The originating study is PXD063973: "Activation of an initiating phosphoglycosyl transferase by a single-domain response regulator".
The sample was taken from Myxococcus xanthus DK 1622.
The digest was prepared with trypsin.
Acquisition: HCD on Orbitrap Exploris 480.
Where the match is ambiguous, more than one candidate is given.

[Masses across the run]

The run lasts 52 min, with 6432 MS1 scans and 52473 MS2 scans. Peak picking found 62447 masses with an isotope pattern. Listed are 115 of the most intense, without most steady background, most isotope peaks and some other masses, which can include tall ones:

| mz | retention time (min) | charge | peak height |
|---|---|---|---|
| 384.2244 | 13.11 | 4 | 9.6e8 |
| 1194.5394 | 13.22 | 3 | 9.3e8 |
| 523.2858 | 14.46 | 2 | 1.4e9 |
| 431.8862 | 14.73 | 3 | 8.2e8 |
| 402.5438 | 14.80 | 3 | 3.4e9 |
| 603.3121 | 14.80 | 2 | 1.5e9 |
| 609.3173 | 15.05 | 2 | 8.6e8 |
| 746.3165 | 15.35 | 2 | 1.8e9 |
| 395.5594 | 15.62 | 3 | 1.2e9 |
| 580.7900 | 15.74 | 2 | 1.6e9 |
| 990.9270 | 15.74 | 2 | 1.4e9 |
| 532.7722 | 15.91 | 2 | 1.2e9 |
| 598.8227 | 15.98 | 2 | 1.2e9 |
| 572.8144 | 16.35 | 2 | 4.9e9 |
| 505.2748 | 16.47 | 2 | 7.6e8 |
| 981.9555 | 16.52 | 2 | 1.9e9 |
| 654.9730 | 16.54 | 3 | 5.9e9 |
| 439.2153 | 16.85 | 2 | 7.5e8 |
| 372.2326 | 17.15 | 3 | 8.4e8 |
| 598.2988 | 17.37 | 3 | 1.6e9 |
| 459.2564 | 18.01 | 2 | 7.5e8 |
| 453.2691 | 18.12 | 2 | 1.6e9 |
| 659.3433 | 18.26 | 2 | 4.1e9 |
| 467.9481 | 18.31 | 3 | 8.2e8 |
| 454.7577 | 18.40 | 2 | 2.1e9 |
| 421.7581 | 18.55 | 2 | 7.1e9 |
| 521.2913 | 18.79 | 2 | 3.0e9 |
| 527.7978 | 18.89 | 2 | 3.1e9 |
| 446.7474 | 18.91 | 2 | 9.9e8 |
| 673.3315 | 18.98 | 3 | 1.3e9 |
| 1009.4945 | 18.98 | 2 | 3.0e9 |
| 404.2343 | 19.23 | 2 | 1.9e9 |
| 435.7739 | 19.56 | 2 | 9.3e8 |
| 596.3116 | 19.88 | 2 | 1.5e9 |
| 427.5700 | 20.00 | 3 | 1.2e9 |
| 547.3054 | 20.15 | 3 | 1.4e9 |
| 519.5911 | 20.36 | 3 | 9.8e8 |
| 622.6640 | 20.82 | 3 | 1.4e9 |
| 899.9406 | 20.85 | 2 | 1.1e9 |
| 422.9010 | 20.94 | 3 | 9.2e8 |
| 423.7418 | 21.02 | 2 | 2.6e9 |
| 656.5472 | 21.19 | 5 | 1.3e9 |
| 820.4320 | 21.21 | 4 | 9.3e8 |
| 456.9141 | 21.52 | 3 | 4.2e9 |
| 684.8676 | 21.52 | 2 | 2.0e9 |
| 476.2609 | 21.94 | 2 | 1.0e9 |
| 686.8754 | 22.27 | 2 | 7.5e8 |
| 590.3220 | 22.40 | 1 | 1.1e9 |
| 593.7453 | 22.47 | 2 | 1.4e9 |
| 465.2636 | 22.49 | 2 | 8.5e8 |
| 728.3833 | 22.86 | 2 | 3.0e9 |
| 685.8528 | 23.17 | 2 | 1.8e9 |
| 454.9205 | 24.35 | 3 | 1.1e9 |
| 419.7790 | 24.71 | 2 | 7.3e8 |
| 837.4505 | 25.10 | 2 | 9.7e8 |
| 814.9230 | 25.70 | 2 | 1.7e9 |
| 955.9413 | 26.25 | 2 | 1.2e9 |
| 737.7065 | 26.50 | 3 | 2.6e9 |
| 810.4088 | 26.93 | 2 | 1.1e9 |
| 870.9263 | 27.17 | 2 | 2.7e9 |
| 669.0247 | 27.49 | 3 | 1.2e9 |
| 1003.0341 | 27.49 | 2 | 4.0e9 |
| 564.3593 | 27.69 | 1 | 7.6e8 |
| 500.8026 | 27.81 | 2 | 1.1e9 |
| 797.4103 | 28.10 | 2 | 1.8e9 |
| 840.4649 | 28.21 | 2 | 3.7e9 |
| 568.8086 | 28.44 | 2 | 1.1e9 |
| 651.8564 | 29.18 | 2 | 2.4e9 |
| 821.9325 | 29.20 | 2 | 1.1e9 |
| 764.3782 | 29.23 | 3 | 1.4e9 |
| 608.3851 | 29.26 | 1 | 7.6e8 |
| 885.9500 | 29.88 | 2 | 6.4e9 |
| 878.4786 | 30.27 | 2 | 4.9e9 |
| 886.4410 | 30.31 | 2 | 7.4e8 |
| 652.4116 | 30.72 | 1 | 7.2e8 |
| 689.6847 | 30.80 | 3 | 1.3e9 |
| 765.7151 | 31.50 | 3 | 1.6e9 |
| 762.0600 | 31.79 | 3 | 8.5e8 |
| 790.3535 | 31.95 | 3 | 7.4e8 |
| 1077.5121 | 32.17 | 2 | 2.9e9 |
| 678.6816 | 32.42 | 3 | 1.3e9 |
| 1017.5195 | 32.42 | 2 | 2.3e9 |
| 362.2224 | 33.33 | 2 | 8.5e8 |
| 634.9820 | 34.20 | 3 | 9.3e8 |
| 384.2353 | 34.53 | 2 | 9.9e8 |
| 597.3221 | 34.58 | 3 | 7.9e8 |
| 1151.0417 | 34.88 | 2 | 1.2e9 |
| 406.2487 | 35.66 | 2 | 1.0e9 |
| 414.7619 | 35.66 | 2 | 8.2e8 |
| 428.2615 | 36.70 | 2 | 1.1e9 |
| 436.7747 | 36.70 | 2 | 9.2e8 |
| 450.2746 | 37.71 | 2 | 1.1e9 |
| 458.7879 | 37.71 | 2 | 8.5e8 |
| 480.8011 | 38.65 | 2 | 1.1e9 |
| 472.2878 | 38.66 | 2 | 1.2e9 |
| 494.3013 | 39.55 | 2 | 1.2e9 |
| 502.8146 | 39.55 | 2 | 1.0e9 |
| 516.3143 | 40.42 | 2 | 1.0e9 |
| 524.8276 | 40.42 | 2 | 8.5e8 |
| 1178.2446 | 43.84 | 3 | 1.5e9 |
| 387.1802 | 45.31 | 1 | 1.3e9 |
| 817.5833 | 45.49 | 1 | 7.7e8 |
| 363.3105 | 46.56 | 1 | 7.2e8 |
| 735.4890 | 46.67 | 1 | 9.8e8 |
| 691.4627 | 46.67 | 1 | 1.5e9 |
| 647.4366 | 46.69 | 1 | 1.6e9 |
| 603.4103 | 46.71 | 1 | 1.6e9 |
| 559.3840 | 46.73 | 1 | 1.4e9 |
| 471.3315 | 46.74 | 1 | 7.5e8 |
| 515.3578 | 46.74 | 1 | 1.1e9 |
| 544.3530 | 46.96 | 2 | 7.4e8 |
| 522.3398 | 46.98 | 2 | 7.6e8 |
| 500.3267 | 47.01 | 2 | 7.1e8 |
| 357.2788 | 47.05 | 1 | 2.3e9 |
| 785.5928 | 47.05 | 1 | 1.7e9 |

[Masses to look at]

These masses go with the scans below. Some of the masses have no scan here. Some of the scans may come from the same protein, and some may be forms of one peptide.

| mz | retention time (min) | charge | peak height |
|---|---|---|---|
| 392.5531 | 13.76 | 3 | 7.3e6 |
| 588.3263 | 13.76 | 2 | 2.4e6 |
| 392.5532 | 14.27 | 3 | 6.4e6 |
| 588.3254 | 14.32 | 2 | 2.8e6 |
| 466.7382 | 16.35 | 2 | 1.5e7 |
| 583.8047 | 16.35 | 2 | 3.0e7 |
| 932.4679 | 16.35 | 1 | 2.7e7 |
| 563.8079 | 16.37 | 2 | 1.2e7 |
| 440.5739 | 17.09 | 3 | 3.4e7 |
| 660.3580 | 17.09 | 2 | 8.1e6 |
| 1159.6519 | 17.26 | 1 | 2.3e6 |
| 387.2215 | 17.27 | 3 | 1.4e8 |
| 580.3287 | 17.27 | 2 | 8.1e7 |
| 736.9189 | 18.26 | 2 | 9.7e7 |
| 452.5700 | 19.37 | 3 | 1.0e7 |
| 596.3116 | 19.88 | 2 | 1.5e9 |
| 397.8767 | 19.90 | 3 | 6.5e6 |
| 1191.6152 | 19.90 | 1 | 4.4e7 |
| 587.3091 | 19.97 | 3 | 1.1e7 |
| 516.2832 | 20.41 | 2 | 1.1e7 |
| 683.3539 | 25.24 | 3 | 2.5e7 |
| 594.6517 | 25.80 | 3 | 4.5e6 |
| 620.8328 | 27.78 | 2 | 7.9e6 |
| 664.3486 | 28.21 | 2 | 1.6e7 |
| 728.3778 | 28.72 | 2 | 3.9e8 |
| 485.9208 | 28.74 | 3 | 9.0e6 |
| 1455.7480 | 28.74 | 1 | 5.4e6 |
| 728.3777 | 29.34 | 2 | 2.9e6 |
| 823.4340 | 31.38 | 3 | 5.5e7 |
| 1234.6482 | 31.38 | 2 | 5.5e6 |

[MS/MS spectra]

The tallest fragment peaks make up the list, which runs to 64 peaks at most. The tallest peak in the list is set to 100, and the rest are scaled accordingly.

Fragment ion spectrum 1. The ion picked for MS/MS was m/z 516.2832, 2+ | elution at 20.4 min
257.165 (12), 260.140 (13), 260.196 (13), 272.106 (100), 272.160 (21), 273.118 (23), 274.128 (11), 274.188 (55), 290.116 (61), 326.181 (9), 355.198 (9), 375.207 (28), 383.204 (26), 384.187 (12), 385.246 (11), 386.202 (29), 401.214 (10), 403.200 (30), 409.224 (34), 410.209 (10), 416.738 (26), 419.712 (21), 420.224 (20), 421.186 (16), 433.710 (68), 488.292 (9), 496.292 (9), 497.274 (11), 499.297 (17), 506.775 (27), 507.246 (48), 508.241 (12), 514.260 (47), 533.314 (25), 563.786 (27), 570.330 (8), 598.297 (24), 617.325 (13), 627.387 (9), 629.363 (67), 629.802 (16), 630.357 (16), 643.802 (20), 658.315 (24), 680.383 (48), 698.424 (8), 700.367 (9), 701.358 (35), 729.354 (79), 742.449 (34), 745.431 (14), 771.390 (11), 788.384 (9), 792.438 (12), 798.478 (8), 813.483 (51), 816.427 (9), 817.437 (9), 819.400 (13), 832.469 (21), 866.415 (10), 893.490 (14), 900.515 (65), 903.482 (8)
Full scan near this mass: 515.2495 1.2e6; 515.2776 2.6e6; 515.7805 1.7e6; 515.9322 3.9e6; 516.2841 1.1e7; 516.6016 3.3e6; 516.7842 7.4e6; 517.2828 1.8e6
Peptide: MSALLGNTKP (very high, 99%)
From: Uncharacterized protein (MXAN_2454, Q1D9J9)
Peak identities:
272.106  b3-H2O
272.160  internal SAL
273.118  internal GNT
290.116  b3
375.207  a4
385.246  internal SALL
386.202  internal LGNT
401.214  internal GNTK
403.200  b4
629.363  y6
742.449  y7
813.483  y8
900.515  y9

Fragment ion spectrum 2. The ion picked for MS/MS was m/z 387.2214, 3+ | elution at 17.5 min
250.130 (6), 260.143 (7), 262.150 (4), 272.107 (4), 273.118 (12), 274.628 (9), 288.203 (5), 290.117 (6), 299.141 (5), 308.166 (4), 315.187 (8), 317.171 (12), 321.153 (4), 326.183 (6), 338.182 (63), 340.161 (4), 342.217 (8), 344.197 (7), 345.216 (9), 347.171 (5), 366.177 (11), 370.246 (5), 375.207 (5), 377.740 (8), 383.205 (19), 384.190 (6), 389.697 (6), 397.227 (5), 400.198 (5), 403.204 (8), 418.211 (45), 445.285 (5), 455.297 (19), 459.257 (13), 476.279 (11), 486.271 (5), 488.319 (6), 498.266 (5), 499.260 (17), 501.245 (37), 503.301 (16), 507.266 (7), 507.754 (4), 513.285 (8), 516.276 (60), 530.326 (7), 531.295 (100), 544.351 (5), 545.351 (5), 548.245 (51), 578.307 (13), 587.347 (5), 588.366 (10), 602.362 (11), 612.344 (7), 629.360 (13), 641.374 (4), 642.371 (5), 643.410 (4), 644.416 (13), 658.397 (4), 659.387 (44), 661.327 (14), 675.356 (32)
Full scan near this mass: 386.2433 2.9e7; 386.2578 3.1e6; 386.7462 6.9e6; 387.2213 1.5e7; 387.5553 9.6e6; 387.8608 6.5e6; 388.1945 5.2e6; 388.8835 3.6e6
Against scan 1, this peptide measures about 128.09 Da heavier. Recurring here: scan 1's y6. Moved by the same mass: scan 1's b3 to 418.211 (b4 here), b4 to 531.295 (b5 here).
Peptide: KMSALLGNTKP (very high, 99%)
From: Uncharacterized protein (MXAN_2454, Q1D9J9)
Peak identities:
250.130  y5-NH3^2+
260.143  b2
272.107  internal MSA-H2O
273.118  internal GNT
290.117  internal MSA
315.187  y6^2+
345.216  y3
347.171  b3
400.198  b4-H2O
403.204  internal MSAL
418.211  b4
459.257  y4
498.266  y5-H2O
499.260  y5-NH3
503.301  a5
507.266  y10-H2O^2+
513.285  b5-H2O
516.276  y5
531.295  b5
612.344  y6-NH3
629.360  y6

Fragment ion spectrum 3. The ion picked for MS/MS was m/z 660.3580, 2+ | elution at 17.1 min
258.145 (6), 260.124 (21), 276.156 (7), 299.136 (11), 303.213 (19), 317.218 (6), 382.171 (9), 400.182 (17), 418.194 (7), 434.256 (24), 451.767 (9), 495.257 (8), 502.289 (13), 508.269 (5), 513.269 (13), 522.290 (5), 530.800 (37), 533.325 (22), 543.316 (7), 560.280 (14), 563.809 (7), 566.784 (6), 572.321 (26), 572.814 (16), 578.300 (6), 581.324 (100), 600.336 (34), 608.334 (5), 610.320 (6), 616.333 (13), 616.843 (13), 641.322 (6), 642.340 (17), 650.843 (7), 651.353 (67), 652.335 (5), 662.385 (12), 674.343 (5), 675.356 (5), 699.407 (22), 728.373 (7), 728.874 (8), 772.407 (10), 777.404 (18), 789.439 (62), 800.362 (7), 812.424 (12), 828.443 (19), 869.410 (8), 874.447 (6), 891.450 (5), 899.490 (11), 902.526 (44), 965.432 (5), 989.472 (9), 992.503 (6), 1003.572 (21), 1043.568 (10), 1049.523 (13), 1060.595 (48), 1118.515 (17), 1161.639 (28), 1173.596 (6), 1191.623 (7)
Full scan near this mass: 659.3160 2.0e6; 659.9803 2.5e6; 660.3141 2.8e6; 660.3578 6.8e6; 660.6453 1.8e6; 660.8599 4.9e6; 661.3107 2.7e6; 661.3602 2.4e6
Peptide: SATGTLQQVMRK (very high, 99%)
From: Uncharacterized protein (MXAN_2454, Q1D9J9)
Peak identities:
260.124  b3
299.136  b4-H2O
303.213  y2
400.182  b5-H2O
418.194  b5
434.256  y3
451.767  y7^2+
502.289  y8^2+
513.269  b6-H2O
522.290  y9-NH3^2+
530.800  y9^2+
533.325  y4
572.321  y10-H2O^2+
572.814  y10-NH3^2+
578.300  b11-H2O^2+
581.324  y10^2+
608.334  y11-NH3^2+
616.843  y11^2+
641.322  b7-H2O
651.353  prec-H2O^2+
772.407  y6-NH3
789.439  y6
902.526  y7
1003.572  y8
1043.568  y9-NH3
1060.595  y9
1161.639  y10
1173.596  b11
Likely also present: EGPNKYEC(+57.02)TAEVGPEGIK (3+), giving y3 317.218, y5 543.316, y6 600.336, y7 699.407, y8 828.443, y9 899.490

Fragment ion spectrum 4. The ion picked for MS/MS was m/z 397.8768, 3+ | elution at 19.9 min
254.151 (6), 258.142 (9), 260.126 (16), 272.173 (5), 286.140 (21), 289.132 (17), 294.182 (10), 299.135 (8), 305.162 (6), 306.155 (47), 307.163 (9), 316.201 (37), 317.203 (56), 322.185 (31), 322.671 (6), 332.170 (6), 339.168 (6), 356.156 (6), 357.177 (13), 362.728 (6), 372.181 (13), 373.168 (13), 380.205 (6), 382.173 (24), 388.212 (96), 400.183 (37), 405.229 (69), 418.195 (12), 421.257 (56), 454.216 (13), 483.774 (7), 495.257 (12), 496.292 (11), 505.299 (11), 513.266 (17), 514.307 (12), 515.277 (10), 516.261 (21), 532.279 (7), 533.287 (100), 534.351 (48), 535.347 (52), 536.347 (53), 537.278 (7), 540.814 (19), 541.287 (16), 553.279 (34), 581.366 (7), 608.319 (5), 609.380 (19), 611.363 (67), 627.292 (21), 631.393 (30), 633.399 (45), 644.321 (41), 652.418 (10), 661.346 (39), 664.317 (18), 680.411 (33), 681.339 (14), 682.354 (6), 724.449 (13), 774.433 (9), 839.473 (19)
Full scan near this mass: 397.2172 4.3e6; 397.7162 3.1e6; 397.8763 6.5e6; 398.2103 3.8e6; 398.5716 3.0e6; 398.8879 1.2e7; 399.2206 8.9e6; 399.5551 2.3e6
Relative to scan 3, the neutral mass is about 128.09 Da lighter. Shared peaks include scan 3's b3 and b5. Moved by the same mass: that scan's y3 to 306.155 (y2 here), y4 to 405.229 (y3 here), y6 to 661.346 (y5 here), y7 to 774.433 (y6 here).
Peptide: SATGTLQQVMR (very high, 99%)
From: Uncharacterized protein (MXAN_2454, Q1D9J9)
Peak identities:
260.126  b3
289.132  y2-NH3
299.135  b4-H2O
306.155  y2
400.183  b5-H2O
405.229  y3
418.195  b5
513.266  b6-H2O
515.277  y4-H2O
516.261  y4-NH3
533.287  y4
644.321  y5-NH3
661.346  y5
774.433  y6
Likely also present: IAGIDLPPNKR (3+), giving y4 514.307, y5 611.363, y6 724.449, y7 839.473

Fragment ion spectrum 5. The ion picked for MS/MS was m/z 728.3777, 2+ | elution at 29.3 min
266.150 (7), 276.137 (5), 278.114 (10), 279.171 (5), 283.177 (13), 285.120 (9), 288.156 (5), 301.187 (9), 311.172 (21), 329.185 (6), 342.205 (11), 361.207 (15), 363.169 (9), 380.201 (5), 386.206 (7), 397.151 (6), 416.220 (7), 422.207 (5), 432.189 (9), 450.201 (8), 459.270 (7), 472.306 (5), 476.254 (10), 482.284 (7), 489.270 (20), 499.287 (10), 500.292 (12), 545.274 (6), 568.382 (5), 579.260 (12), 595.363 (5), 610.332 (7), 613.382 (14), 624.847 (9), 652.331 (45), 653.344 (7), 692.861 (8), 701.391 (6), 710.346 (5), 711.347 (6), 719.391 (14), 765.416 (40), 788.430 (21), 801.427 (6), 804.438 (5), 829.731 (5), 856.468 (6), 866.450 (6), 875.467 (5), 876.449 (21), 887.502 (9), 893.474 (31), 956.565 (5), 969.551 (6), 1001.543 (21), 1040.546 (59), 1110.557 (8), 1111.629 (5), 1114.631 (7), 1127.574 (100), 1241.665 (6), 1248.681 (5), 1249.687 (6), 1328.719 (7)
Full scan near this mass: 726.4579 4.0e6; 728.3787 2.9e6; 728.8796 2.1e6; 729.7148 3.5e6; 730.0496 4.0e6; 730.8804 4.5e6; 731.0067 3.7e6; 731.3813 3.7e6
Peptide: GASLSFQLYQDVK (very high, 99%)
From: Uncharacterized protein (MXAN_2454, Q1D9J9)
Peak identities:
276.137  internal FQ
288.156  internal SLS
301.187  a4
311.172  b4-H2O
329.185  b4
361.207  y3
363.169  internal SFQ
416.220  b5
476.254  internal LSFQ
489.270  y4
545.274  b6-H2O
652.331  y5
765.416  y6
804.438  b8
875.467  y7-H2O
876.449  y7-NH3
893.474  y7
1040.546  y8
1110.557  y9-NH3
1127.574  y9

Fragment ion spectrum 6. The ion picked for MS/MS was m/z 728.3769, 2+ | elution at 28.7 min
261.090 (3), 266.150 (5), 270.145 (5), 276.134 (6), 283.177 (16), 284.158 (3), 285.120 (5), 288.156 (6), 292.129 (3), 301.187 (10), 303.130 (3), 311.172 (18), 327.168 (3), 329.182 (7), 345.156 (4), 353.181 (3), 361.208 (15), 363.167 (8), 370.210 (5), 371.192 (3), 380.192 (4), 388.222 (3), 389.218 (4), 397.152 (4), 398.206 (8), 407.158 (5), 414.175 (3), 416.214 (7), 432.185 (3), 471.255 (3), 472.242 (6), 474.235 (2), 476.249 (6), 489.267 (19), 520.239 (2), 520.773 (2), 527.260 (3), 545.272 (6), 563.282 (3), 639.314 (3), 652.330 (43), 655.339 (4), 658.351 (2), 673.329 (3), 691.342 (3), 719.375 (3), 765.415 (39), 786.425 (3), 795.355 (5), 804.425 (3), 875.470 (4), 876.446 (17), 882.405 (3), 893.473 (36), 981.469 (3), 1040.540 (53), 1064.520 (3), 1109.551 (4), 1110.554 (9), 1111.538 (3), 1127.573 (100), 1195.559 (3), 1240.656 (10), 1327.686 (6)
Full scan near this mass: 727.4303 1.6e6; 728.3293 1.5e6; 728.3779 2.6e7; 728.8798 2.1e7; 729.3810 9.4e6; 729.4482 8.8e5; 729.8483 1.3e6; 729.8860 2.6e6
The same precursor as scan 5. Shared peaks include that scan's b8, y3, y4, y5, y6, y7, y8 and y9.
Peptide: GASLSFQLYQDVK (very high, 99%)
From: Uncharacterized protein (MXAN_2454, Q1D9J9)
Peak identities:
270.145  internal SLS-H2O
276.134  internal FQ
288.156  internal SLS
292.129  internal YQ
301.187  a4
311.172  b4-H2O
329.182  b4
345.156  internal SFQ-H2O
361.208  y3
363.167  internal SFQ
388.222  a5
389.218  internal FQL
398.206  b5-H2O
407.158  internal YQD
416.214  b5
471.255  y4-H2O
472.242  y4-NH3
476.249  internal LSFQ
489.267  y4
520.239  internal LYQD
520.773  y8^2+
545.272  b6-H2O
563.282  b6
652.330  y5
655.339  y11-H2O^2+
673.329  b7-H2O
691.342  b7
719.375  prec-H2O^2+
765.415  y6
804.425  b8
875.470  y7-H2O
876.446  y7-NH3
893.473  y7
1040.540  y8
1110.554  y9-NH3
1127.573  y9
1240.656  y10
1327.686  y11

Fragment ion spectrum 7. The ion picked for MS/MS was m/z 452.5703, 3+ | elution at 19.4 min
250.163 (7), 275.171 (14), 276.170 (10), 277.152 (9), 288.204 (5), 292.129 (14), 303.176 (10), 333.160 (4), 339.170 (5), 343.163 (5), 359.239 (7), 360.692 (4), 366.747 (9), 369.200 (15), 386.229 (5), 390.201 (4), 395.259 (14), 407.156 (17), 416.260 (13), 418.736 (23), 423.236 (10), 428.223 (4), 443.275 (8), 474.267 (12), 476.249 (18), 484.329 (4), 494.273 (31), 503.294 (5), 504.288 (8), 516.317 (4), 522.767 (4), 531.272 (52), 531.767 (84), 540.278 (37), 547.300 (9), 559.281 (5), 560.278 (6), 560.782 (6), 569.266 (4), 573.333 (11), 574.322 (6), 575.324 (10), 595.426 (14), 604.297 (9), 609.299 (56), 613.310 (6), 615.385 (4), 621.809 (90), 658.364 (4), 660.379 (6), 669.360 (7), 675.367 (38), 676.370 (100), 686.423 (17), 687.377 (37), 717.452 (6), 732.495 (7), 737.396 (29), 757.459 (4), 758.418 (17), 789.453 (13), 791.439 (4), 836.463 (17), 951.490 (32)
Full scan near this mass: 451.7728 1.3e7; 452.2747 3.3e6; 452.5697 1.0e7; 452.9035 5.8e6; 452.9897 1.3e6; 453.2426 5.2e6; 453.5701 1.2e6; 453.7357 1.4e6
Peptide: LYQDVKDAFTR (very high, 99%)
From: Uncharacterized protein (MXAN_2454, Q1D9J9)
Peak identities:
276.170  y2
277.152  b2
292.129  internal YQ
343.163  internal QDV
360.692  y6-NH3^2+
369.200  y6^2+
407.156  internal YQD
418.736  y7^2+
423.236  y3
476.249  y8^2+
494.273  y4
531.272  y9-H2O^2+
531.767  b9-H2O^2+
540.278  y9^2+
609.299  y5
621.809  y10^2+
737.396  y6
836.463  y7
951.490  y8

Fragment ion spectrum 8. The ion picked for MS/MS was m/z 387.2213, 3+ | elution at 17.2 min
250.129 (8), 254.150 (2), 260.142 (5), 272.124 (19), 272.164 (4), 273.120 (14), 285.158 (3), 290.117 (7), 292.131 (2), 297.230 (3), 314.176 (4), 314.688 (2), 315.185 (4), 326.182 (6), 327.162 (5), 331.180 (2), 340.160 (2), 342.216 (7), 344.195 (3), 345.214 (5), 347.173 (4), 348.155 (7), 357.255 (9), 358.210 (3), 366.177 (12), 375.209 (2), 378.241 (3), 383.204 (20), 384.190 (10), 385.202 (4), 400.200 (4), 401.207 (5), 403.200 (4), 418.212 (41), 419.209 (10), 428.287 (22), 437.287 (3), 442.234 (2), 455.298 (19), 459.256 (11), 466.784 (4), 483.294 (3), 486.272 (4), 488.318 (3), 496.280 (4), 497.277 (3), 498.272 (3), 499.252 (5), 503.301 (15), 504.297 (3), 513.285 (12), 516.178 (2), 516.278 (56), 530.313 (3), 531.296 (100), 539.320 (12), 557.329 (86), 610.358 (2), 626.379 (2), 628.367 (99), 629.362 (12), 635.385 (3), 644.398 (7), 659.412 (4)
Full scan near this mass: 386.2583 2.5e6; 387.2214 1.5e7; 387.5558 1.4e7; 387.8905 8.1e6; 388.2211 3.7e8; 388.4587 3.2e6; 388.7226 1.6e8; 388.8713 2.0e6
Same precursor as scan 2 and at about the same time. Recurring here: that scan's b3, b4, b5, y3, y4, y5, y6 and y6^2+.
Peptide: KMSALLGNTKP (very high, 99%)
From: Uncharacterized protein (MXAN_2454, Q1D9J9)
Peak identities:
250.129  y5-NH3^2+
260.142  b2
273.120  internal GNT
285.158  internal LGN
290.117  internal MSA
315.185  y6^2+
326.182  internal NTK-H2O
344.195  internal NTK
345.214  y3
347.173  b3
400.200  b4-H2O
403.200  internal MSAL
418.212  b4
442.234  y4-NH3
459.256  y4
498.272  y5-H2O
499.252  y5-NH3
503.301  a5
513.285  b5-H2O
516.278  y5
531.296  b5
629.362  y6

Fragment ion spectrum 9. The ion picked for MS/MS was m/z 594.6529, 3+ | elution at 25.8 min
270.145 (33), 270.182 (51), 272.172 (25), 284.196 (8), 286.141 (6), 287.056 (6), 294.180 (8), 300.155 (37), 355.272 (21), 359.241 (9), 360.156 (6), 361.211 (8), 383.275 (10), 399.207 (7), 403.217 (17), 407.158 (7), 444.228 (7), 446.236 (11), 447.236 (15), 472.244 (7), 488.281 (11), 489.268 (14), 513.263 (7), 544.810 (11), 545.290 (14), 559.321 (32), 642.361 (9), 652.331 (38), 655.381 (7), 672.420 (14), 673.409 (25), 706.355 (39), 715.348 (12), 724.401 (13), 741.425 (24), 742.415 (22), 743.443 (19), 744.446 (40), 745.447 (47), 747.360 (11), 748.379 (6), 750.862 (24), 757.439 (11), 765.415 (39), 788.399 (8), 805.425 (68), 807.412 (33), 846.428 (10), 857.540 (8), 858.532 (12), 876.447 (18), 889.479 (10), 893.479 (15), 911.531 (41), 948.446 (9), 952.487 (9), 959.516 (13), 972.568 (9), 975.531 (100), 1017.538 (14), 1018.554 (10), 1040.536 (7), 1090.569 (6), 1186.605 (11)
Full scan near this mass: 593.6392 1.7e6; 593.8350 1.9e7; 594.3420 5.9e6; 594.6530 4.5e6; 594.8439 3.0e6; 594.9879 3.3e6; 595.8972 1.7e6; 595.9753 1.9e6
Against scan 5, the neutral mass is about 326.20 Da heavier. Recurring here: scan 5's y3, y4, y5, y6, y7 and y8. Moved by the same mass: that scan's b4 to 655.381 (b7 here), b5 to 742.415 (b8 here).
Peptide: TKPGASLSFQLYQDVK (high, 90%)
From: Uncharacterized protein (MXAN_2454, Q1D9J9)
Peak identities:
361.211  y3
447.236  y7^2+
472.244  y4-NH3
489.268  y4
652.331  y5
655.381  b7
724.401  b8-H2O
742.415  b8
748.379  y6-NH3
765.415  y6
876.447  y7-NH3
889.479  b9
893.479  y7
1017.538  b10
1040.536  y8

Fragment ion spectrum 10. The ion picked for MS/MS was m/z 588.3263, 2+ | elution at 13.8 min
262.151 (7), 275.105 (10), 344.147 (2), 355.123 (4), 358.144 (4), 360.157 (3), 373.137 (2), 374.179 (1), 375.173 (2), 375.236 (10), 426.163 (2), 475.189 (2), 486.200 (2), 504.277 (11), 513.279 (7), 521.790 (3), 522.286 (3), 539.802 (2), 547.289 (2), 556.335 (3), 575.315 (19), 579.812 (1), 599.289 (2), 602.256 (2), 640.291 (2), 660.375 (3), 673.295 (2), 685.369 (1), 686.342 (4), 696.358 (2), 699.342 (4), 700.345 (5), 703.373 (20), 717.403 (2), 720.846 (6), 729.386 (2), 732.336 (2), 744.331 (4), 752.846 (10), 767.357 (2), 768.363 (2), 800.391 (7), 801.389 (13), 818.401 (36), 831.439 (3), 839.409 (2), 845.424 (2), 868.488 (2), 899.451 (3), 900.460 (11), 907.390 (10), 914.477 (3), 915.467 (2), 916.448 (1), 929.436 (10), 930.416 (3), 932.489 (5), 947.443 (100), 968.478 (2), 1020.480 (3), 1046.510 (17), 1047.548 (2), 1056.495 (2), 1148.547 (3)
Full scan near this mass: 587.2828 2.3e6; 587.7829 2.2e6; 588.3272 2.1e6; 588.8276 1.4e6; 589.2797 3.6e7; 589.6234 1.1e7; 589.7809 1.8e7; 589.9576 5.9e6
Peptide: KM(+15.99)SALLGNTKP (moderate, 80%); else none of these (very low, 20%)
From: Uncharacterized protein (MXAN_2454, Q1D9J9), if the peptide is right
Peak identities:
521.790  b10-H2O^2+
522.286  b10-NH3^2+
547.289  b5
579.812  prec-NH3^2+
660.375  b6
717.403  b7
831.439  b8
868.488  b9-CH4SO
914.477  b9-H2O
915.467  b9-NH3
932.489  b9
1047.548  y10

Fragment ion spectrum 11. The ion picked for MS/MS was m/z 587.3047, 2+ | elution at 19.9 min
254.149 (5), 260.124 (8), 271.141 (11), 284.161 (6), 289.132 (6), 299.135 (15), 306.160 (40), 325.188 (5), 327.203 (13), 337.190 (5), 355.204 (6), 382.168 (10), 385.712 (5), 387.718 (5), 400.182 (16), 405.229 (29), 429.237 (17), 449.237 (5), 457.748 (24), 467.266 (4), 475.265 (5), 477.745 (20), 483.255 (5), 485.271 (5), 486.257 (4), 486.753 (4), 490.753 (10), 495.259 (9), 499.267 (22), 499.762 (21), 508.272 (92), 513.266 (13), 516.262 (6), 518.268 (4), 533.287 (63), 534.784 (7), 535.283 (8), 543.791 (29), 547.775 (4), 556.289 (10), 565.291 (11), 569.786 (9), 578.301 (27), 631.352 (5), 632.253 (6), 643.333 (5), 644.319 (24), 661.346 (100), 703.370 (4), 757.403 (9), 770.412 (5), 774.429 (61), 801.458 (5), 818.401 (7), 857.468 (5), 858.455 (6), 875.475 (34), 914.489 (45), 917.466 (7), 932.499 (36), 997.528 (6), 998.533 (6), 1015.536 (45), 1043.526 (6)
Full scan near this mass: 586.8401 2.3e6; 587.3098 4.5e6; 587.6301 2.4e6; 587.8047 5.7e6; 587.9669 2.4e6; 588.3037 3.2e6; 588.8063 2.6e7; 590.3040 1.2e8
Against scan 4, the neutral mass is about 18.01 Da lighter. Recurring here: scan 4's b3, y2, y3, y4, y5 and y6. Moved by the same mass: scan 4's b5 to 400.182.
Peptide: SATGT(-18.01)LQQVMR (low, 60%); else SAT(-18.01)GTLQQVMR (very low, 25%); else none of these (very low, 15%)
From: Uncharacterized protein (MXAN_2454, Q1D9J9)
Peak identities (first sequence):
254.149  internal GT(-18.01)L
260.124  b3
289.132  y2-NH3
299.135  b4-H2O
306.160  y2
325.188  internal T(-18.01)LQ
387.718  y6^2+
400.182  b5
405.229  y3
429.237  y7^2+
449.237  y8-NH3^2+
457.748  y8^2+
485.271  a6
495.259  b6-H2O
499.267  y9-H2O^2+
499.762  y9-NH3^2+
508.272  y9^2+
513.266  b6
516.262  y4-NH3
533.287  y4
534.784  y10-H2O^2+
535.283  y10-NH3^2+
543.791  y10^2+
578.301  prec-H2O^2+
644.319  y5-NH3
661.346  y5
757.403  y6-NH3
774.429  y6
857.468  y7
914.489  y8
997.528  y9-H2O
998.533  y9-H2O 13C
1015.536  y9

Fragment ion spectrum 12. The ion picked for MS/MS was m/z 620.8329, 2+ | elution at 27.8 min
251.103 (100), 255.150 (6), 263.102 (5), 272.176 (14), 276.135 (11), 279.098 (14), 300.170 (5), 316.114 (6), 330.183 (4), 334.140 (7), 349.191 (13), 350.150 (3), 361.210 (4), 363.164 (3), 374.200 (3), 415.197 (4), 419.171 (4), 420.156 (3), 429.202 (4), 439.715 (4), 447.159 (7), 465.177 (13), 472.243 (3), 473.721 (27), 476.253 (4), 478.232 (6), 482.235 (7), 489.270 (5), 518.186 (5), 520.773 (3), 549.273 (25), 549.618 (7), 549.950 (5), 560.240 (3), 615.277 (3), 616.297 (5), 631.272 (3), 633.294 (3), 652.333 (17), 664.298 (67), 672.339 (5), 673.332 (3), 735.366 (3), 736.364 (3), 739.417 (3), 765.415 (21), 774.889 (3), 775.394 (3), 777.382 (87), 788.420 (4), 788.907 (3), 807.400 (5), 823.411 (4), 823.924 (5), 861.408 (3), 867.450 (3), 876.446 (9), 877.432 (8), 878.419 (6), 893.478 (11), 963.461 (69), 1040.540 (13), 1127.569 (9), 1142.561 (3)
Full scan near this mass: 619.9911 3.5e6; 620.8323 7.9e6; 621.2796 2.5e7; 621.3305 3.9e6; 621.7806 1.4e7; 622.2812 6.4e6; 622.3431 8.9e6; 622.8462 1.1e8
Against scan 6, this peptide measures about 215.09 Da lighter. Recurring here: that scan's y3, y4, y5, y6, y7, y8, y8^2+ and y9. Shifted by that mass: that scan's b7 to 476.253 (b4 here).
Peptide: LSFQLYQDVK (very high, 99%)
From: Uncharacterized protein (MXAN_2454, Q1D9J9)
Peak identities:
330.183  b3-H2O
361.210  y3
472.243  y4-NH3
476.253  b4
489.270  y4
520.773  y8^2+
652.333  y5
735.366  b6-NH3
765.415  y6
876.446  y7-NH3
893.478  y7
1040.540  y8
1127.569  y9

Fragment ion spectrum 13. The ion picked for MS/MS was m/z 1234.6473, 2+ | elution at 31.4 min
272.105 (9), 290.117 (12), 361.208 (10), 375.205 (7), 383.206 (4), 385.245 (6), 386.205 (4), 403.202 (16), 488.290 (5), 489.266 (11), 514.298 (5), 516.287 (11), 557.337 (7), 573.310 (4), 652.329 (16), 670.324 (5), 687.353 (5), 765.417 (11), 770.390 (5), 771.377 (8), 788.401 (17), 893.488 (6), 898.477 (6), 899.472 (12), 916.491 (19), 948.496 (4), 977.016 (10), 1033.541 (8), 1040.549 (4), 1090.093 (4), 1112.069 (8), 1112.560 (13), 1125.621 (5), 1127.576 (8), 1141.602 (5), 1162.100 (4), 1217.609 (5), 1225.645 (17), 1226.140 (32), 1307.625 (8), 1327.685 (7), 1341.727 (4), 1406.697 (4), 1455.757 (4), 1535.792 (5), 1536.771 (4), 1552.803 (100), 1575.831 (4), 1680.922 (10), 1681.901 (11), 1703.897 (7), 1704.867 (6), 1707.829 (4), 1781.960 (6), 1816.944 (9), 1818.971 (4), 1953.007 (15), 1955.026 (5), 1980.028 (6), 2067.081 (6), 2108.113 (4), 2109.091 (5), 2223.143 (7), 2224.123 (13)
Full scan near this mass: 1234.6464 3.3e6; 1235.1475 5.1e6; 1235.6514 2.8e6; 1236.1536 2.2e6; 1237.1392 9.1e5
Relative to scan 9, this peptide measures about 686.34 Da heavier. Shared peaks include scan 9's y3, y4, y5, y6, y7 and y8. Moved by the same mass: scan 9's b7 to 1341.727 (b14 here), b9 to 1575.831 (b16 here), b10 to 1703.897 (b17 here).
Peptide: MSALLGNTKPGASLSFQLYQDVK (very high, 99%)
From: Uncharacterized protein (MXAN_2454, Q1D9J9)
Peak identities:
272.105  b3-H2O
290.117  b3
361.208  y3
375.205  a4
385.245  internal SALL
386.205  internal LGNT
403.202  b4
488.290  a5
489.266  y4
516.287  b5
573.310  b6
652.329  y5
670.324  b7-NH3
687.353  b7
765.417  y6
770.390  b8-H2O
771.377  b8-NH3
788.401  b8
893.488  y7
898.477  b9-H2O
899.472  b9-NH3
916.491  b9
948.496  y17^2+
977.016  y18^2+
1033.541  y19^2+
1040.549  y8
1090.093  y20^2+
1112.069  b21^2+
1125.621  y21^2+
1127.576  y9
1141.602  b12
1225.645  prec-H2O^2+
1226.140  prec-NH3^2+
1327.685  y11
1341.727  b14
1455.757  y13
1535.792  y14-NH3
1552.803  y14
1575.831  b16
1680.922  y15
1703.897  b17
1781.960  y16
1816.944  b18
1953.007  y18
1980.028  b19
2108.113  b20
2223.143  b21

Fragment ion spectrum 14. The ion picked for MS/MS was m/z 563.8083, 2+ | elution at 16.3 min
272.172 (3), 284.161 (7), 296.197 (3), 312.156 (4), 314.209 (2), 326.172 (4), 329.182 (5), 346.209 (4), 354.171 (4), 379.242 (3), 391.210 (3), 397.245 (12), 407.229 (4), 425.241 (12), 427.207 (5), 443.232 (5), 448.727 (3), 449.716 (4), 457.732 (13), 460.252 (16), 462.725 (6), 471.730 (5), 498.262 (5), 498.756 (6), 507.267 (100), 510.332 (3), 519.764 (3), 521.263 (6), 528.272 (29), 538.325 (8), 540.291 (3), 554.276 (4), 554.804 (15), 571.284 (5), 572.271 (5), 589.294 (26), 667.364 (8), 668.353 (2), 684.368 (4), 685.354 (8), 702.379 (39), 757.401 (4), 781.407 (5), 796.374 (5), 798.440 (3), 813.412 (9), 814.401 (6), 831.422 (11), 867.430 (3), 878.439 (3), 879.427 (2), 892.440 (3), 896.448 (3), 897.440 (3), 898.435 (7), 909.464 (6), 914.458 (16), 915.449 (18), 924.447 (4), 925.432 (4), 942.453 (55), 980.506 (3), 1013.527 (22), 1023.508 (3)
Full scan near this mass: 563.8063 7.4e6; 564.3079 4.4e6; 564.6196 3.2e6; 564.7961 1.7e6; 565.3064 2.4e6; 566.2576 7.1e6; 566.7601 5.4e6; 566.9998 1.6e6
Peptide: LVT(-18.01)ELENQAK (moderate, 65%); else LVTE(-18.01)LENQAK (very low, 20%)
From: Uncharacterized protein (MXAN_2454, Q1D9J9)
Peak identities (first sequence):
296.197  b3
312.156  internal VT(-18.01)E
326.172  internal T(-18.01)EL
329.182  y3-NH3
346.209  y3
397.245  a4
407.229  b4-H2O
425.241  b4
448.727  y8-H2O^2+
457.732  y8^2+
460.252  y4
498.262  y9-H2O^2+
498.756  y9-NH3^2+
507.267  y9^2+
510.332  a5
538.325  b5
554.804  prec-H2O^2+
571.284  y5-H2O
572.271  y5-NH3
589.294  y5
667.364  b6
684.368  y6-H2O
685.354  y6-NH3
702.379  y6
781.407  b7
813.412  y7-H2O
814.401  y7-NH3
831.422  y7
892.440  b8-NH3
896.448  y8-H2O
897.440  y8-NH3
909.464  b8
914.458  y8
980.506  b9
1013.527  y9

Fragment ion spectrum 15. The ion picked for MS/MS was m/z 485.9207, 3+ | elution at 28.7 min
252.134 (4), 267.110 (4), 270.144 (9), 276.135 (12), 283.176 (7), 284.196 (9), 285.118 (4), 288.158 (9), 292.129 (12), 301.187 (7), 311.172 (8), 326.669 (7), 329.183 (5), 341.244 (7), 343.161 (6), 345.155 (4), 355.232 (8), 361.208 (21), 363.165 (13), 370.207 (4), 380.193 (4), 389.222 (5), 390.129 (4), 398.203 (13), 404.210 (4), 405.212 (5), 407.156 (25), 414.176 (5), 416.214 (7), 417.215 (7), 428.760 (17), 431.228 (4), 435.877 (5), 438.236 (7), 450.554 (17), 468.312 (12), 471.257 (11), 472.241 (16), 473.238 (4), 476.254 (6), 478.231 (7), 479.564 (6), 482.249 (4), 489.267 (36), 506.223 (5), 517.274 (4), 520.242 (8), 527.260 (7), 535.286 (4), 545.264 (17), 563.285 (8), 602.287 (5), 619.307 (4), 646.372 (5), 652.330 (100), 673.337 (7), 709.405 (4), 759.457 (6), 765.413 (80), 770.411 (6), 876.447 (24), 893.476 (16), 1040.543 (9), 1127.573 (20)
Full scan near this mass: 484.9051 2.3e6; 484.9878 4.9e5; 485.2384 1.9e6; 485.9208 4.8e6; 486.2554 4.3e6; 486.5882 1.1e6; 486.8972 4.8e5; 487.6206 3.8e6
The same neutral mass as scan 5, in a different charge state. The peaks in common include scan 5's b5, y3, y4, y5, y6, y7, y8 and y9.
Peptide: GASLSFQLYQDVK (very high, 99%)
From: Uncharacterized protein (MXAN_2454, Q1D9J9)
Peak identities:
270.144  internal SLS-H2O
276.135  internal FQ
288.158  internal SLS
292.129  internal YQ
301.187  a4
311.172  b4-H2O
326.669  y5^2+
329.183  b4
343.161  internal QDV
345.155  internal SFQ-H2O
361.208  y3
363.165  internal SFQ
389.222  internal FQL
398.203  b5-H2O
405.212  internal QLY
407.156  internal YQD
416.214  b5
438.236  y7-H2O^2+
471.257  y4-H2O
472.241  y4-NH3
476.254  internal LSFQ
489.267  y4
506.223  internal YQDV
520.242  internal LYQD
535.286  a6
563.285  b6
652.330  y5
673.337  b7-H2O
765.413  y6
876.447  y7-NH3
893.476  y7
1040.543  y8
1127.573  y9

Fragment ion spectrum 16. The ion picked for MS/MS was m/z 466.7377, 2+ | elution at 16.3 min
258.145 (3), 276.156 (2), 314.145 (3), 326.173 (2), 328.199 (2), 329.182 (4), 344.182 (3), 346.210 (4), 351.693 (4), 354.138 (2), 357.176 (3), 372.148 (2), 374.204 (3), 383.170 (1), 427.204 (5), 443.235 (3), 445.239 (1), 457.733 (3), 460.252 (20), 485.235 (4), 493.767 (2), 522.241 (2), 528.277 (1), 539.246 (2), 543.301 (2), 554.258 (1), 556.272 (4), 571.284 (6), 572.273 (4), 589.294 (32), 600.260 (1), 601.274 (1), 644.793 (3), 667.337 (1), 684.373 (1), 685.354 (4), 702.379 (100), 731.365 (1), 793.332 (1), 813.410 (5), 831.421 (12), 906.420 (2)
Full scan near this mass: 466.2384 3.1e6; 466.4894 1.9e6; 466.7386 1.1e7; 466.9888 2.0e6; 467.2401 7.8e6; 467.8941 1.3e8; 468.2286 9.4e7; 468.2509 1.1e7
Peptide: TELENQAK (very high, 99%)
From: Uncharacterized protein (MXAN_2454, Q1D9J9)
Peak identities:
314.145  internal NQA
326.173  b3-H2O
328.199  y3-H2O
329.182  y3-NH3
344.182  b3
346.210  y3
351.693  y6^2+
357.176  internal LEN
457.733  prec-H2O^2+
460.252  y4
485.235  internal LENQ
571.284  y5-H2O
572.273  y5-NH3
589.294  y5
684.373  y6-H2O
685.354  y6-NH3
702.379  y6
813.410  y7-H2O
831.421  y7

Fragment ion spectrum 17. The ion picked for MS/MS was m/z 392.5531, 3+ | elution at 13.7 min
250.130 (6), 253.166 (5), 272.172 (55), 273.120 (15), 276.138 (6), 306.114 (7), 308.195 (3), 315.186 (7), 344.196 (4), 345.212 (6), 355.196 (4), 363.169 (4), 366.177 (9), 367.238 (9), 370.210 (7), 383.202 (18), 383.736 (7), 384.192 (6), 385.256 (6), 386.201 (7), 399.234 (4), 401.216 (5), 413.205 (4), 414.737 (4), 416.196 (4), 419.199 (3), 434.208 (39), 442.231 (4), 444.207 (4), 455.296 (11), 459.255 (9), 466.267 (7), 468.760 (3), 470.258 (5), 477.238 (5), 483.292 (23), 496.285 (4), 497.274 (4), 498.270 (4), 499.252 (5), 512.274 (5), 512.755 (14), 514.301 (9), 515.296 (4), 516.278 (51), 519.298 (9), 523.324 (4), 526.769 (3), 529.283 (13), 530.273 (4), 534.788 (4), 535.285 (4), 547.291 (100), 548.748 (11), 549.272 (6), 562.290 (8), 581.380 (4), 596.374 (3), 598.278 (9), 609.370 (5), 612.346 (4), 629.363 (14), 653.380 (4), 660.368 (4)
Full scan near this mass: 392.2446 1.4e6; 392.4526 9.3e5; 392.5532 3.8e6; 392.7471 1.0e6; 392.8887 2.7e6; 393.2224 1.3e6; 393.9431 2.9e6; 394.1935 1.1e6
Compared with scan 2, this peptide measures about 16.00 Da heavier. Recurring here: that scan's y3, y4, y5, y6 and y6^2+. Moved by the same mass: scan 2's b2 to 276.138, b3 to 363.169, b4 to 434.208, b5 to 547.291.
Peptide: KM(+15.99)SALLGNTKP (very high, 99%)
From: Uncharacterized protein (MXAN_2454, Q1D9J9)
Peak identities:
250.130  y5-NH3^2+
273.120  internal GNT
276.138  b2
306.114  internal M(+15.99)SA
315.186  y6^2+
345.212  y3
363.169  b3
370.210  b4-CH4SO
386.201  internal LGNT
401.216  internal GNTK
416.196  b4-H2O
419.199  internal M(+15.99)SAL
434.208  b4
442.231  y4-NH3
459.255  y4
483.292  b5-CH4SO
498.270  y5-H2O
499.252  y5-NH3
516.278  y5
519.298  a5
529.283  b5-H2O
530.273  b5-NH3
547.291  b5
596.374  b6-CH4SO
629.363  y6
660.368  b6

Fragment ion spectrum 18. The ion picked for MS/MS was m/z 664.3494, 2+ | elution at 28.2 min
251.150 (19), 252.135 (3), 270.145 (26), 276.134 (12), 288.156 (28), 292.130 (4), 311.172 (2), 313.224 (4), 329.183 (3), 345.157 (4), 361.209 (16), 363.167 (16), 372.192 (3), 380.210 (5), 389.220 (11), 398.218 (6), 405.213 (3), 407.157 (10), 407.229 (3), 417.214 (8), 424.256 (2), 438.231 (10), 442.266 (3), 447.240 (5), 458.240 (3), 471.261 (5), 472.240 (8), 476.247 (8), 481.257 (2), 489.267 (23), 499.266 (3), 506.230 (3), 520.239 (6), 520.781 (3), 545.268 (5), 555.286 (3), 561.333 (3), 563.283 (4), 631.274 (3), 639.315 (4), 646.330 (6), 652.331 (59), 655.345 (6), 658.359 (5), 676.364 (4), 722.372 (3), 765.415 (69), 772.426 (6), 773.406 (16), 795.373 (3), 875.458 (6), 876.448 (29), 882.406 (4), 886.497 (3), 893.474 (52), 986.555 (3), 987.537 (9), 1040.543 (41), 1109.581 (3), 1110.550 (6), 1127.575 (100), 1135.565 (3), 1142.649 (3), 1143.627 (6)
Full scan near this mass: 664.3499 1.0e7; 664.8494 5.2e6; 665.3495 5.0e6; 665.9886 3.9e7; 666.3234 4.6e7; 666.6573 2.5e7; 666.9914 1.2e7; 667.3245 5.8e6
Against scan 12, this peptide measures about 87.03 Da heavier. Shared peaks include that scan's y3, y4, y5, y6, y7, y8 and y9. Moved by the same mass: scan 12's b4 to 563.283 (b5 here).
Peptide: SLSFQLYQDVK (very high, 99%)
From: Uncharacterized protein (MXAN_2454, Q1D9J9)
Peak identities:
270.145  b3-H2O
276.134  internal FQ
288.156  b3
292.130  internal YQ
345.157  internal SFQ-H2O
361.209  y3
363.167  internal SFQ
389.220  internal FQL
405.213  internal QLY
407.157  internal YQD
417.214  b4-H2O
438.231  y7-H2O^2+
447.240  y7^2+
471.261  y4-H2O
472.240  y4-NH3
476.247  internal LSFQ
489.267  y4
520.239  internal LYQD
545.268  b5-H2O
555.286  y9-H2O^2+
563.283  b5
652.331  y5
655.345  prec-H2O^2+
658.359  b6-H2O
676.364  b6
765.415  y6
875.458  y7-H2O
876.448  y7-NH3
893.474  y7
1040.543  y8
1110.550  y9-NH3
1127.575  y9

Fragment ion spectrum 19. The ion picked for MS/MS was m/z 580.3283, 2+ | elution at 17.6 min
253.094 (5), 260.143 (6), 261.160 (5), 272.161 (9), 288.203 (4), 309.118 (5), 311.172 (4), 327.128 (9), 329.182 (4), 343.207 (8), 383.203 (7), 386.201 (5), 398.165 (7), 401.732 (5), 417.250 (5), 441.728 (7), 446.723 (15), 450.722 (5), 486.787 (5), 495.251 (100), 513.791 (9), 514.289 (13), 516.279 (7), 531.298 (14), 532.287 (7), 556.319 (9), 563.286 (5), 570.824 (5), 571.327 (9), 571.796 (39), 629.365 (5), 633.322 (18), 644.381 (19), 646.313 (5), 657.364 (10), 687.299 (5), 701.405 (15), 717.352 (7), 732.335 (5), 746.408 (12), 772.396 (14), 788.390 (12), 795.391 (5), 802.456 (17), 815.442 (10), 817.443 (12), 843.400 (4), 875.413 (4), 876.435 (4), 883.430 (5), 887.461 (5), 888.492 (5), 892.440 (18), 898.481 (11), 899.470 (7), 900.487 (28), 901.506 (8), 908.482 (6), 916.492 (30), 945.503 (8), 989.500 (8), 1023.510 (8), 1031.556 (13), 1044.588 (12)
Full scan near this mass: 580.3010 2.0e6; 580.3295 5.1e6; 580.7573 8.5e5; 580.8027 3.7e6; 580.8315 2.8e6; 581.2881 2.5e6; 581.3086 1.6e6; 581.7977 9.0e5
Same neutral mass as scan 8, at another charge and at about the same time. Shared peaks include scan 8's b2, b5, y5 and y6.
Peptide: KMSALLGNTKP (very high, 99%)
From: Uncharacterized protein (MXAN_2454, Q1D9J9)
Peak identities:
260.143  b2
272.161  internal SAL
386.201  internal LGNT
513.791  b10-H2O^2+
514.289  b10-NH3^2+
516.279  y5
531.298  b5
571.327  prec-H2O^2+
629.365  y6
644.381  b6
701.405  b7
815.442  b8
898.481  b9-H2O
899.470  b9-NH3
916.492  b9
1031.556  y10
1044.588  b10

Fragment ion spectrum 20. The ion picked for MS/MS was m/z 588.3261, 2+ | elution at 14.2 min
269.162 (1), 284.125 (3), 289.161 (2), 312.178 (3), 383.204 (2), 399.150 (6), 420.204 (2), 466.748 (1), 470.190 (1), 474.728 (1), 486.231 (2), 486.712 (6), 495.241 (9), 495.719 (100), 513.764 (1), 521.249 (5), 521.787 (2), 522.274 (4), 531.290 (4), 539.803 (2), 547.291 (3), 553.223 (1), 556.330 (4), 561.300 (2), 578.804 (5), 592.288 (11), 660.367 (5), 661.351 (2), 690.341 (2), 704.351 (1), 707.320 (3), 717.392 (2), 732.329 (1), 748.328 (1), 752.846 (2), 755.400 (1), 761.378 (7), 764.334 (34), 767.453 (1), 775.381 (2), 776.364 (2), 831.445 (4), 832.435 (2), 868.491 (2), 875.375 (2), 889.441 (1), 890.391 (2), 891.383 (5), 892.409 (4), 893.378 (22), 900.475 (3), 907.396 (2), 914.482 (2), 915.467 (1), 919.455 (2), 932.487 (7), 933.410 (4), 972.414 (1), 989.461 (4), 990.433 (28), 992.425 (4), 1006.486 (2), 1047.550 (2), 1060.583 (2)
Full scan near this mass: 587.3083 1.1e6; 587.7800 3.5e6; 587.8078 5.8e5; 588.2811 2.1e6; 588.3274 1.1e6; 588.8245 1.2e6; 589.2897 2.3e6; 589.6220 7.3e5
Relative to scan 19, the neutral mass is about 16.00 Da heavier. Moved by the same mass: that scan's b5 to 547.291, b7 to 717.392, b8 to 831.445, b9 to 932.487, b10 to 1060.583.
Peptide: KM(+15.99)SALLGNTKP (high, 90%)
From: Uncharacterized protein (MXAN_2454, Q1D9J9)
Peak identities:
466.748  b9^2+
521.787  b10-H2O^2+
547.291  b5
556.330  prec-CH4SO^2+
717.392  b7
831.445  b8
868.491  b9-CH4SO
914.482  b9-H2O
915.467  b9-NH3
932.487  b9
1047.550  y10
1060.583  b10

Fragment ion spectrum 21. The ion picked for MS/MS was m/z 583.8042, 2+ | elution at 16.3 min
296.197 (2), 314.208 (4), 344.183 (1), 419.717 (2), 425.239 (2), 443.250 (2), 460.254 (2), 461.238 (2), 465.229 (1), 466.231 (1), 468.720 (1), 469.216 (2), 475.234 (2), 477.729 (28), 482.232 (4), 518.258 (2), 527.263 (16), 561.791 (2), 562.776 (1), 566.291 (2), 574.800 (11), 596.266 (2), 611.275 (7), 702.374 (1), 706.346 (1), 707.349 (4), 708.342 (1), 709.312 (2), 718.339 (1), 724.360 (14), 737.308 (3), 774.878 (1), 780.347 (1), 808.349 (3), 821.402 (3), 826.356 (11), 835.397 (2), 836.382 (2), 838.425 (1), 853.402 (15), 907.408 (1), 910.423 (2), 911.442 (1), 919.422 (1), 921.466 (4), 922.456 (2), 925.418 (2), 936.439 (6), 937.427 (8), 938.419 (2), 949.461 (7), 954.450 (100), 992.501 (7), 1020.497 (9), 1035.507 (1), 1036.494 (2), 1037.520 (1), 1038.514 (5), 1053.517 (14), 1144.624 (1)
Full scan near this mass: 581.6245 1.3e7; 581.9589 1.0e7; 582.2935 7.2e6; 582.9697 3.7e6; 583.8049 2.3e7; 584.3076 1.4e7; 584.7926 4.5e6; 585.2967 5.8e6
Peptide: LVTELENQAK, carrying a sodium ion in place of a proton (+21.982 Da) at an undetermined site (high, 90%)
From: Uncharacterized protein (MXAN_2454, Q1D9J9)
Peak identities:
296.197  b3-H2O
314.208  b3
344.183  internal TEL
425.239  b4-H2O
443.250  b4
460.254  y4
468.720  y8-H2O^2+
469.216  y8-NH3^2+
477.729  y8^2+
518.258  y9-H2O^2+
527.263  y9^2+
574.800  prec-H2O^2+
611.275  y5
706.346  y6-H2O
724.360  y6
821.402  b7
835.397  y7-H2O
836.382  y7-NH3
853.402  y7
921.466  a8
936.439  y8-H2O
937.427  y8-NH3
949.461  b8
954.450  y8
992.501  a9
1020.497  b9
1035.507  y9-H2O
1036.494  y9-NH3
1053.517  y9

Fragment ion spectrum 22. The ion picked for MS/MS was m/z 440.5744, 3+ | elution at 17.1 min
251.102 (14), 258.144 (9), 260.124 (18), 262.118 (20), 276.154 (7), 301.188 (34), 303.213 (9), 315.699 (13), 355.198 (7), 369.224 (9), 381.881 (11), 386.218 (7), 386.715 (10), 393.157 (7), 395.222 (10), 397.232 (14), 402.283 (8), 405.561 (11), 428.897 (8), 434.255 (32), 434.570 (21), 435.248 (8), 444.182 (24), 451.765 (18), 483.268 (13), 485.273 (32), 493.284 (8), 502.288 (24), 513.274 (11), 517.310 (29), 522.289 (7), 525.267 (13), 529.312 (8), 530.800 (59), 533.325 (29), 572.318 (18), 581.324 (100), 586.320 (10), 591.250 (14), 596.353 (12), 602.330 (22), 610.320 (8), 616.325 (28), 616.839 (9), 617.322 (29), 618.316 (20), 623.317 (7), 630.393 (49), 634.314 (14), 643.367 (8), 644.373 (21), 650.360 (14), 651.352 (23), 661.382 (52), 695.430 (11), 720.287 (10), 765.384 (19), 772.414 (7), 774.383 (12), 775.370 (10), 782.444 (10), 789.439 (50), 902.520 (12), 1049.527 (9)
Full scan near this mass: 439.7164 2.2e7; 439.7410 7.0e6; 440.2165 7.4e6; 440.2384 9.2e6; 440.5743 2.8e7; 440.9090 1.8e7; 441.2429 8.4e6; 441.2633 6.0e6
Same neutral mass as scan 3, at another charge and at about the same time. The peaks in common include scan 3's y4, y6, y7, y7^2+, y8^2+, y9^2+, y10^2+ and y11^2+.
Peptide: SATGTLQQVMRK (very high, 99%)
From: Uncharacterized protein (MXAN_2454, Q1D9J9)
Peak identities:
260.124  b3
303.213  y2
386.715  y6-NH3^2+
395.222  y6^2+
434.255  y3
434.570  prec-H2O^3+
451.765  y7^2+
493.284  y8-H2O^2+
502.288  y8^2+
522.289  y9-NH3^2+
530.800  y9^2+
533.325  y4
572.318  y10-H2O^2+
581.324  y10^2+
616.839  y11^2+
661.382  y5
772.414  y6-NH3
789.439  y6
902.520  y7

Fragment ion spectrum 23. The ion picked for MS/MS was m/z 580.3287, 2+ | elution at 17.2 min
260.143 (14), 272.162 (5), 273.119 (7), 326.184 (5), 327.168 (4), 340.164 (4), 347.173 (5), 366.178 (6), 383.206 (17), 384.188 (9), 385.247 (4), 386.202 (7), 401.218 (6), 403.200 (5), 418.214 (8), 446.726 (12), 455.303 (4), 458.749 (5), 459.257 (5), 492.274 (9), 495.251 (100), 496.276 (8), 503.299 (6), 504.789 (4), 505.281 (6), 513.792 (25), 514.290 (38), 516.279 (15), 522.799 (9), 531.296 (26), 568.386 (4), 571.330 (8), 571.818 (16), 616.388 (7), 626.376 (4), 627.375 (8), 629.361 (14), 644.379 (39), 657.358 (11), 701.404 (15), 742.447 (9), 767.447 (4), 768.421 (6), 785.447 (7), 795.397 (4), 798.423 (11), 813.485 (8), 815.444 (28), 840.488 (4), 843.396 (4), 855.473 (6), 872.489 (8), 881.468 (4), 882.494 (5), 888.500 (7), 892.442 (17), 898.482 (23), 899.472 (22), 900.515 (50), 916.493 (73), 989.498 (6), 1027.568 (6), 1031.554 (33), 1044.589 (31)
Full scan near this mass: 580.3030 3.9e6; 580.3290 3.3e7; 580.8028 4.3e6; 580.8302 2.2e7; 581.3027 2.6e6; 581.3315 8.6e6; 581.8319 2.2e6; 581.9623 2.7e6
The same neutral mass as scan 2, at another charge and at about the same time. The peaks in common include that scan's b2, b3, b4, b5, y4, y5 and y6.
Peptide: KMSALLGNTKP (very high, 99%)
From: Uncharacterized protein (MXAN_2454, Q1D9J9)
Peak identities:
260.143  b2
272.162  internal SAL
273.119  internal GNT
347.173  b3
385.247  internal SALL
386.202  internal LGNT
401.218  internal GNTK
403.200  internal MSAL
418.214  b4
458.749  b9^2+
459.257  y4
503.299  a5
513.792  b10-H2O^2+
514.290  b10-NH3^2+
516.279  y5
522.799  b10^2+
531.296  b5
571.330  prec-H2O^2+
571.818  prec-NH3^2+
616.388  a6
626.376  b6-H2O
629.361  y6
644.379  b6
701.404  b7
742.447  y7
798.423  b8-NH3
813.485  y8
815.444  b8
888.500  a9
898.482  b9-H2O
899.472  b9-NH3
900.515  y9
916.493  b9
1027.568  b10-NH3
1031.554  y10
1044.589  b10

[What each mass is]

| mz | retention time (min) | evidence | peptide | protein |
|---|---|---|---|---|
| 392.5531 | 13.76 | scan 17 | KM(+15.99)SALLGNTKP | Uncharacterized protein (Q1D9J9) |
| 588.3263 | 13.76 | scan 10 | KM(+15.99)SALLGNTKP (uncertain) | Uncharacterized protein (Q1D9J9), if the peptide is right |
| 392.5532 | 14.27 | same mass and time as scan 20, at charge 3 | KM(+15.99)SALLGNTKP | Uncharacterized protein (Q1D9J9) |
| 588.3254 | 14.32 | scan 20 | KM(+15.99)SALLGNTKP | Uncharacterized protein (Q1D9J9) |
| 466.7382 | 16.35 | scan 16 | TELENQAK | Uncharacterized protein (Q1D9J9) |
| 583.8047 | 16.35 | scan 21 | LVTELENQAK, carrying a sodium ion in place of a proton (+21.982 Da) at an undetermined site | Uncharacterized protein (Q1D9J9) |
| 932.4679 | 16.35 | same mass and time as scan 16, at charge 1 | TELENQAK | Uncharacterized protein (Q1D9J9) |
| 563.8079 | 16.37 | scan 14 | LVT(-18.01)ELENQAK (site uncertain) | Uncharacterized protein (Q1D9J9) |
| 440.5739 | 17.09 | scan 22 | SATGTLQQVMRK | Uncharacterized protein (Q1D9J9) |
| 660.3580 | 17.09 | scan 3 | SATGTLQQVMRK | Uncharacterized protein (Q1D9J9) |
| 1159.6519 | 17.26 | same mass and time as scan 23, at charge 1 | KMSALLGNTKP | Uncharacterized protein (Q1D9J9) |
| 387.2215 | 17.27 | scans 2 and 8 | KMSALLGNTKP | Uncharacterized protein (Q1D9J9) |
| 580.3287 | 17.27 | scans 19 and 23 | KMSALLGNTKP | Uncharacterized protein (Q1D9J9) |
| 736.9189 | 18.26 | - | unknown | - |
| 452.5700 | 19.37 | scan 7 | LYQDVKDAFTR | Uncharacterized protein (Q1D9J9) |
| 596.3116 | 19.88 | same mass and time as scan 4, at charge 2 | SATGTLQQVMR | Uncharacterized protein (Q1D9J9) |
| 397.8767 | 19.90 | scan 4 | SATGTLQQVMR | Uncharacterized protein (Q1D9J9) |
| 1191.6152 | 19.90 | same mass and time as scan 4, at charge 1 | SATGTLQQVMR | Uncharacterized protein (Q1D9J9) |
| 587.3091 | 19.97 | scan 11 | SATGT(-18.01)LQQVMR (site uncertain) | Uncharacterized protein (Q1D9J9) |
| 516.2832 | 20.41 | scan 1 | MSALLGNTKP | Uncharacterized protein (Q1D9J9) |
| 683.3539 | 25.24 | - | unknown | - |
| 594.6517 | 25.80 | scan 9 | TKPGASLSFQLYQDVK | Uncharacterized protein (Q1D9J9) |
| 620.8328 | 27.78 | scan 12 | LSFQLYQDVK | Uncharacterized protein (Q1D9J9) |
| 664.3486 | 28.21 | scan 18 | SLSFQLYQDVK | Uncharacterized protein (Q1D9J9) |
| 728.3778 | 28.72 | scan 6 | GASLSFQLYQDVK | Uncharacterized protein (Q1D9J9) |
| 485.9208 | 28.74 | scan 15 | GASLSFQLYQDVK | Uncharacterized protein (Q1D9J9) |
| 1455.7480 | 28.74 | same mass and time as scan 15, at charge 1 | GASLSFQLYQDVK | Uncharacterized protein (Q1D9J9) |
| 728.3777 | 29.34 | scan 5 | GASLSFQLYQDVK | Uncharacterized protein (Q1D9J9) |
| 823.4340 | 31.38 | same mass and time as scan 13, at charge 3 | MSALLGNTKPGASLSFQLYQDVK | Uncharacterized protein (Q1D9J9) |
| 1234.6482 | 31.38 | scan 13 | MSALLGNTKPGASLSFQLYQDVK | Uncharacterized protein (Q1D9J9) |

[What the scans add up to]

- Scans 1, 2, 3, 4, 5, 6, 7, 8, 9, 11, 12, 13, 14, 15, 16, 17, 18, 19, 20, 21, 22 and 23: 12 peptides of Uncharacterized protein (MXAN_2454, Q1D9J9). These scans cover residues 29-78 of its 193 residues. Scan 10 may belong here too.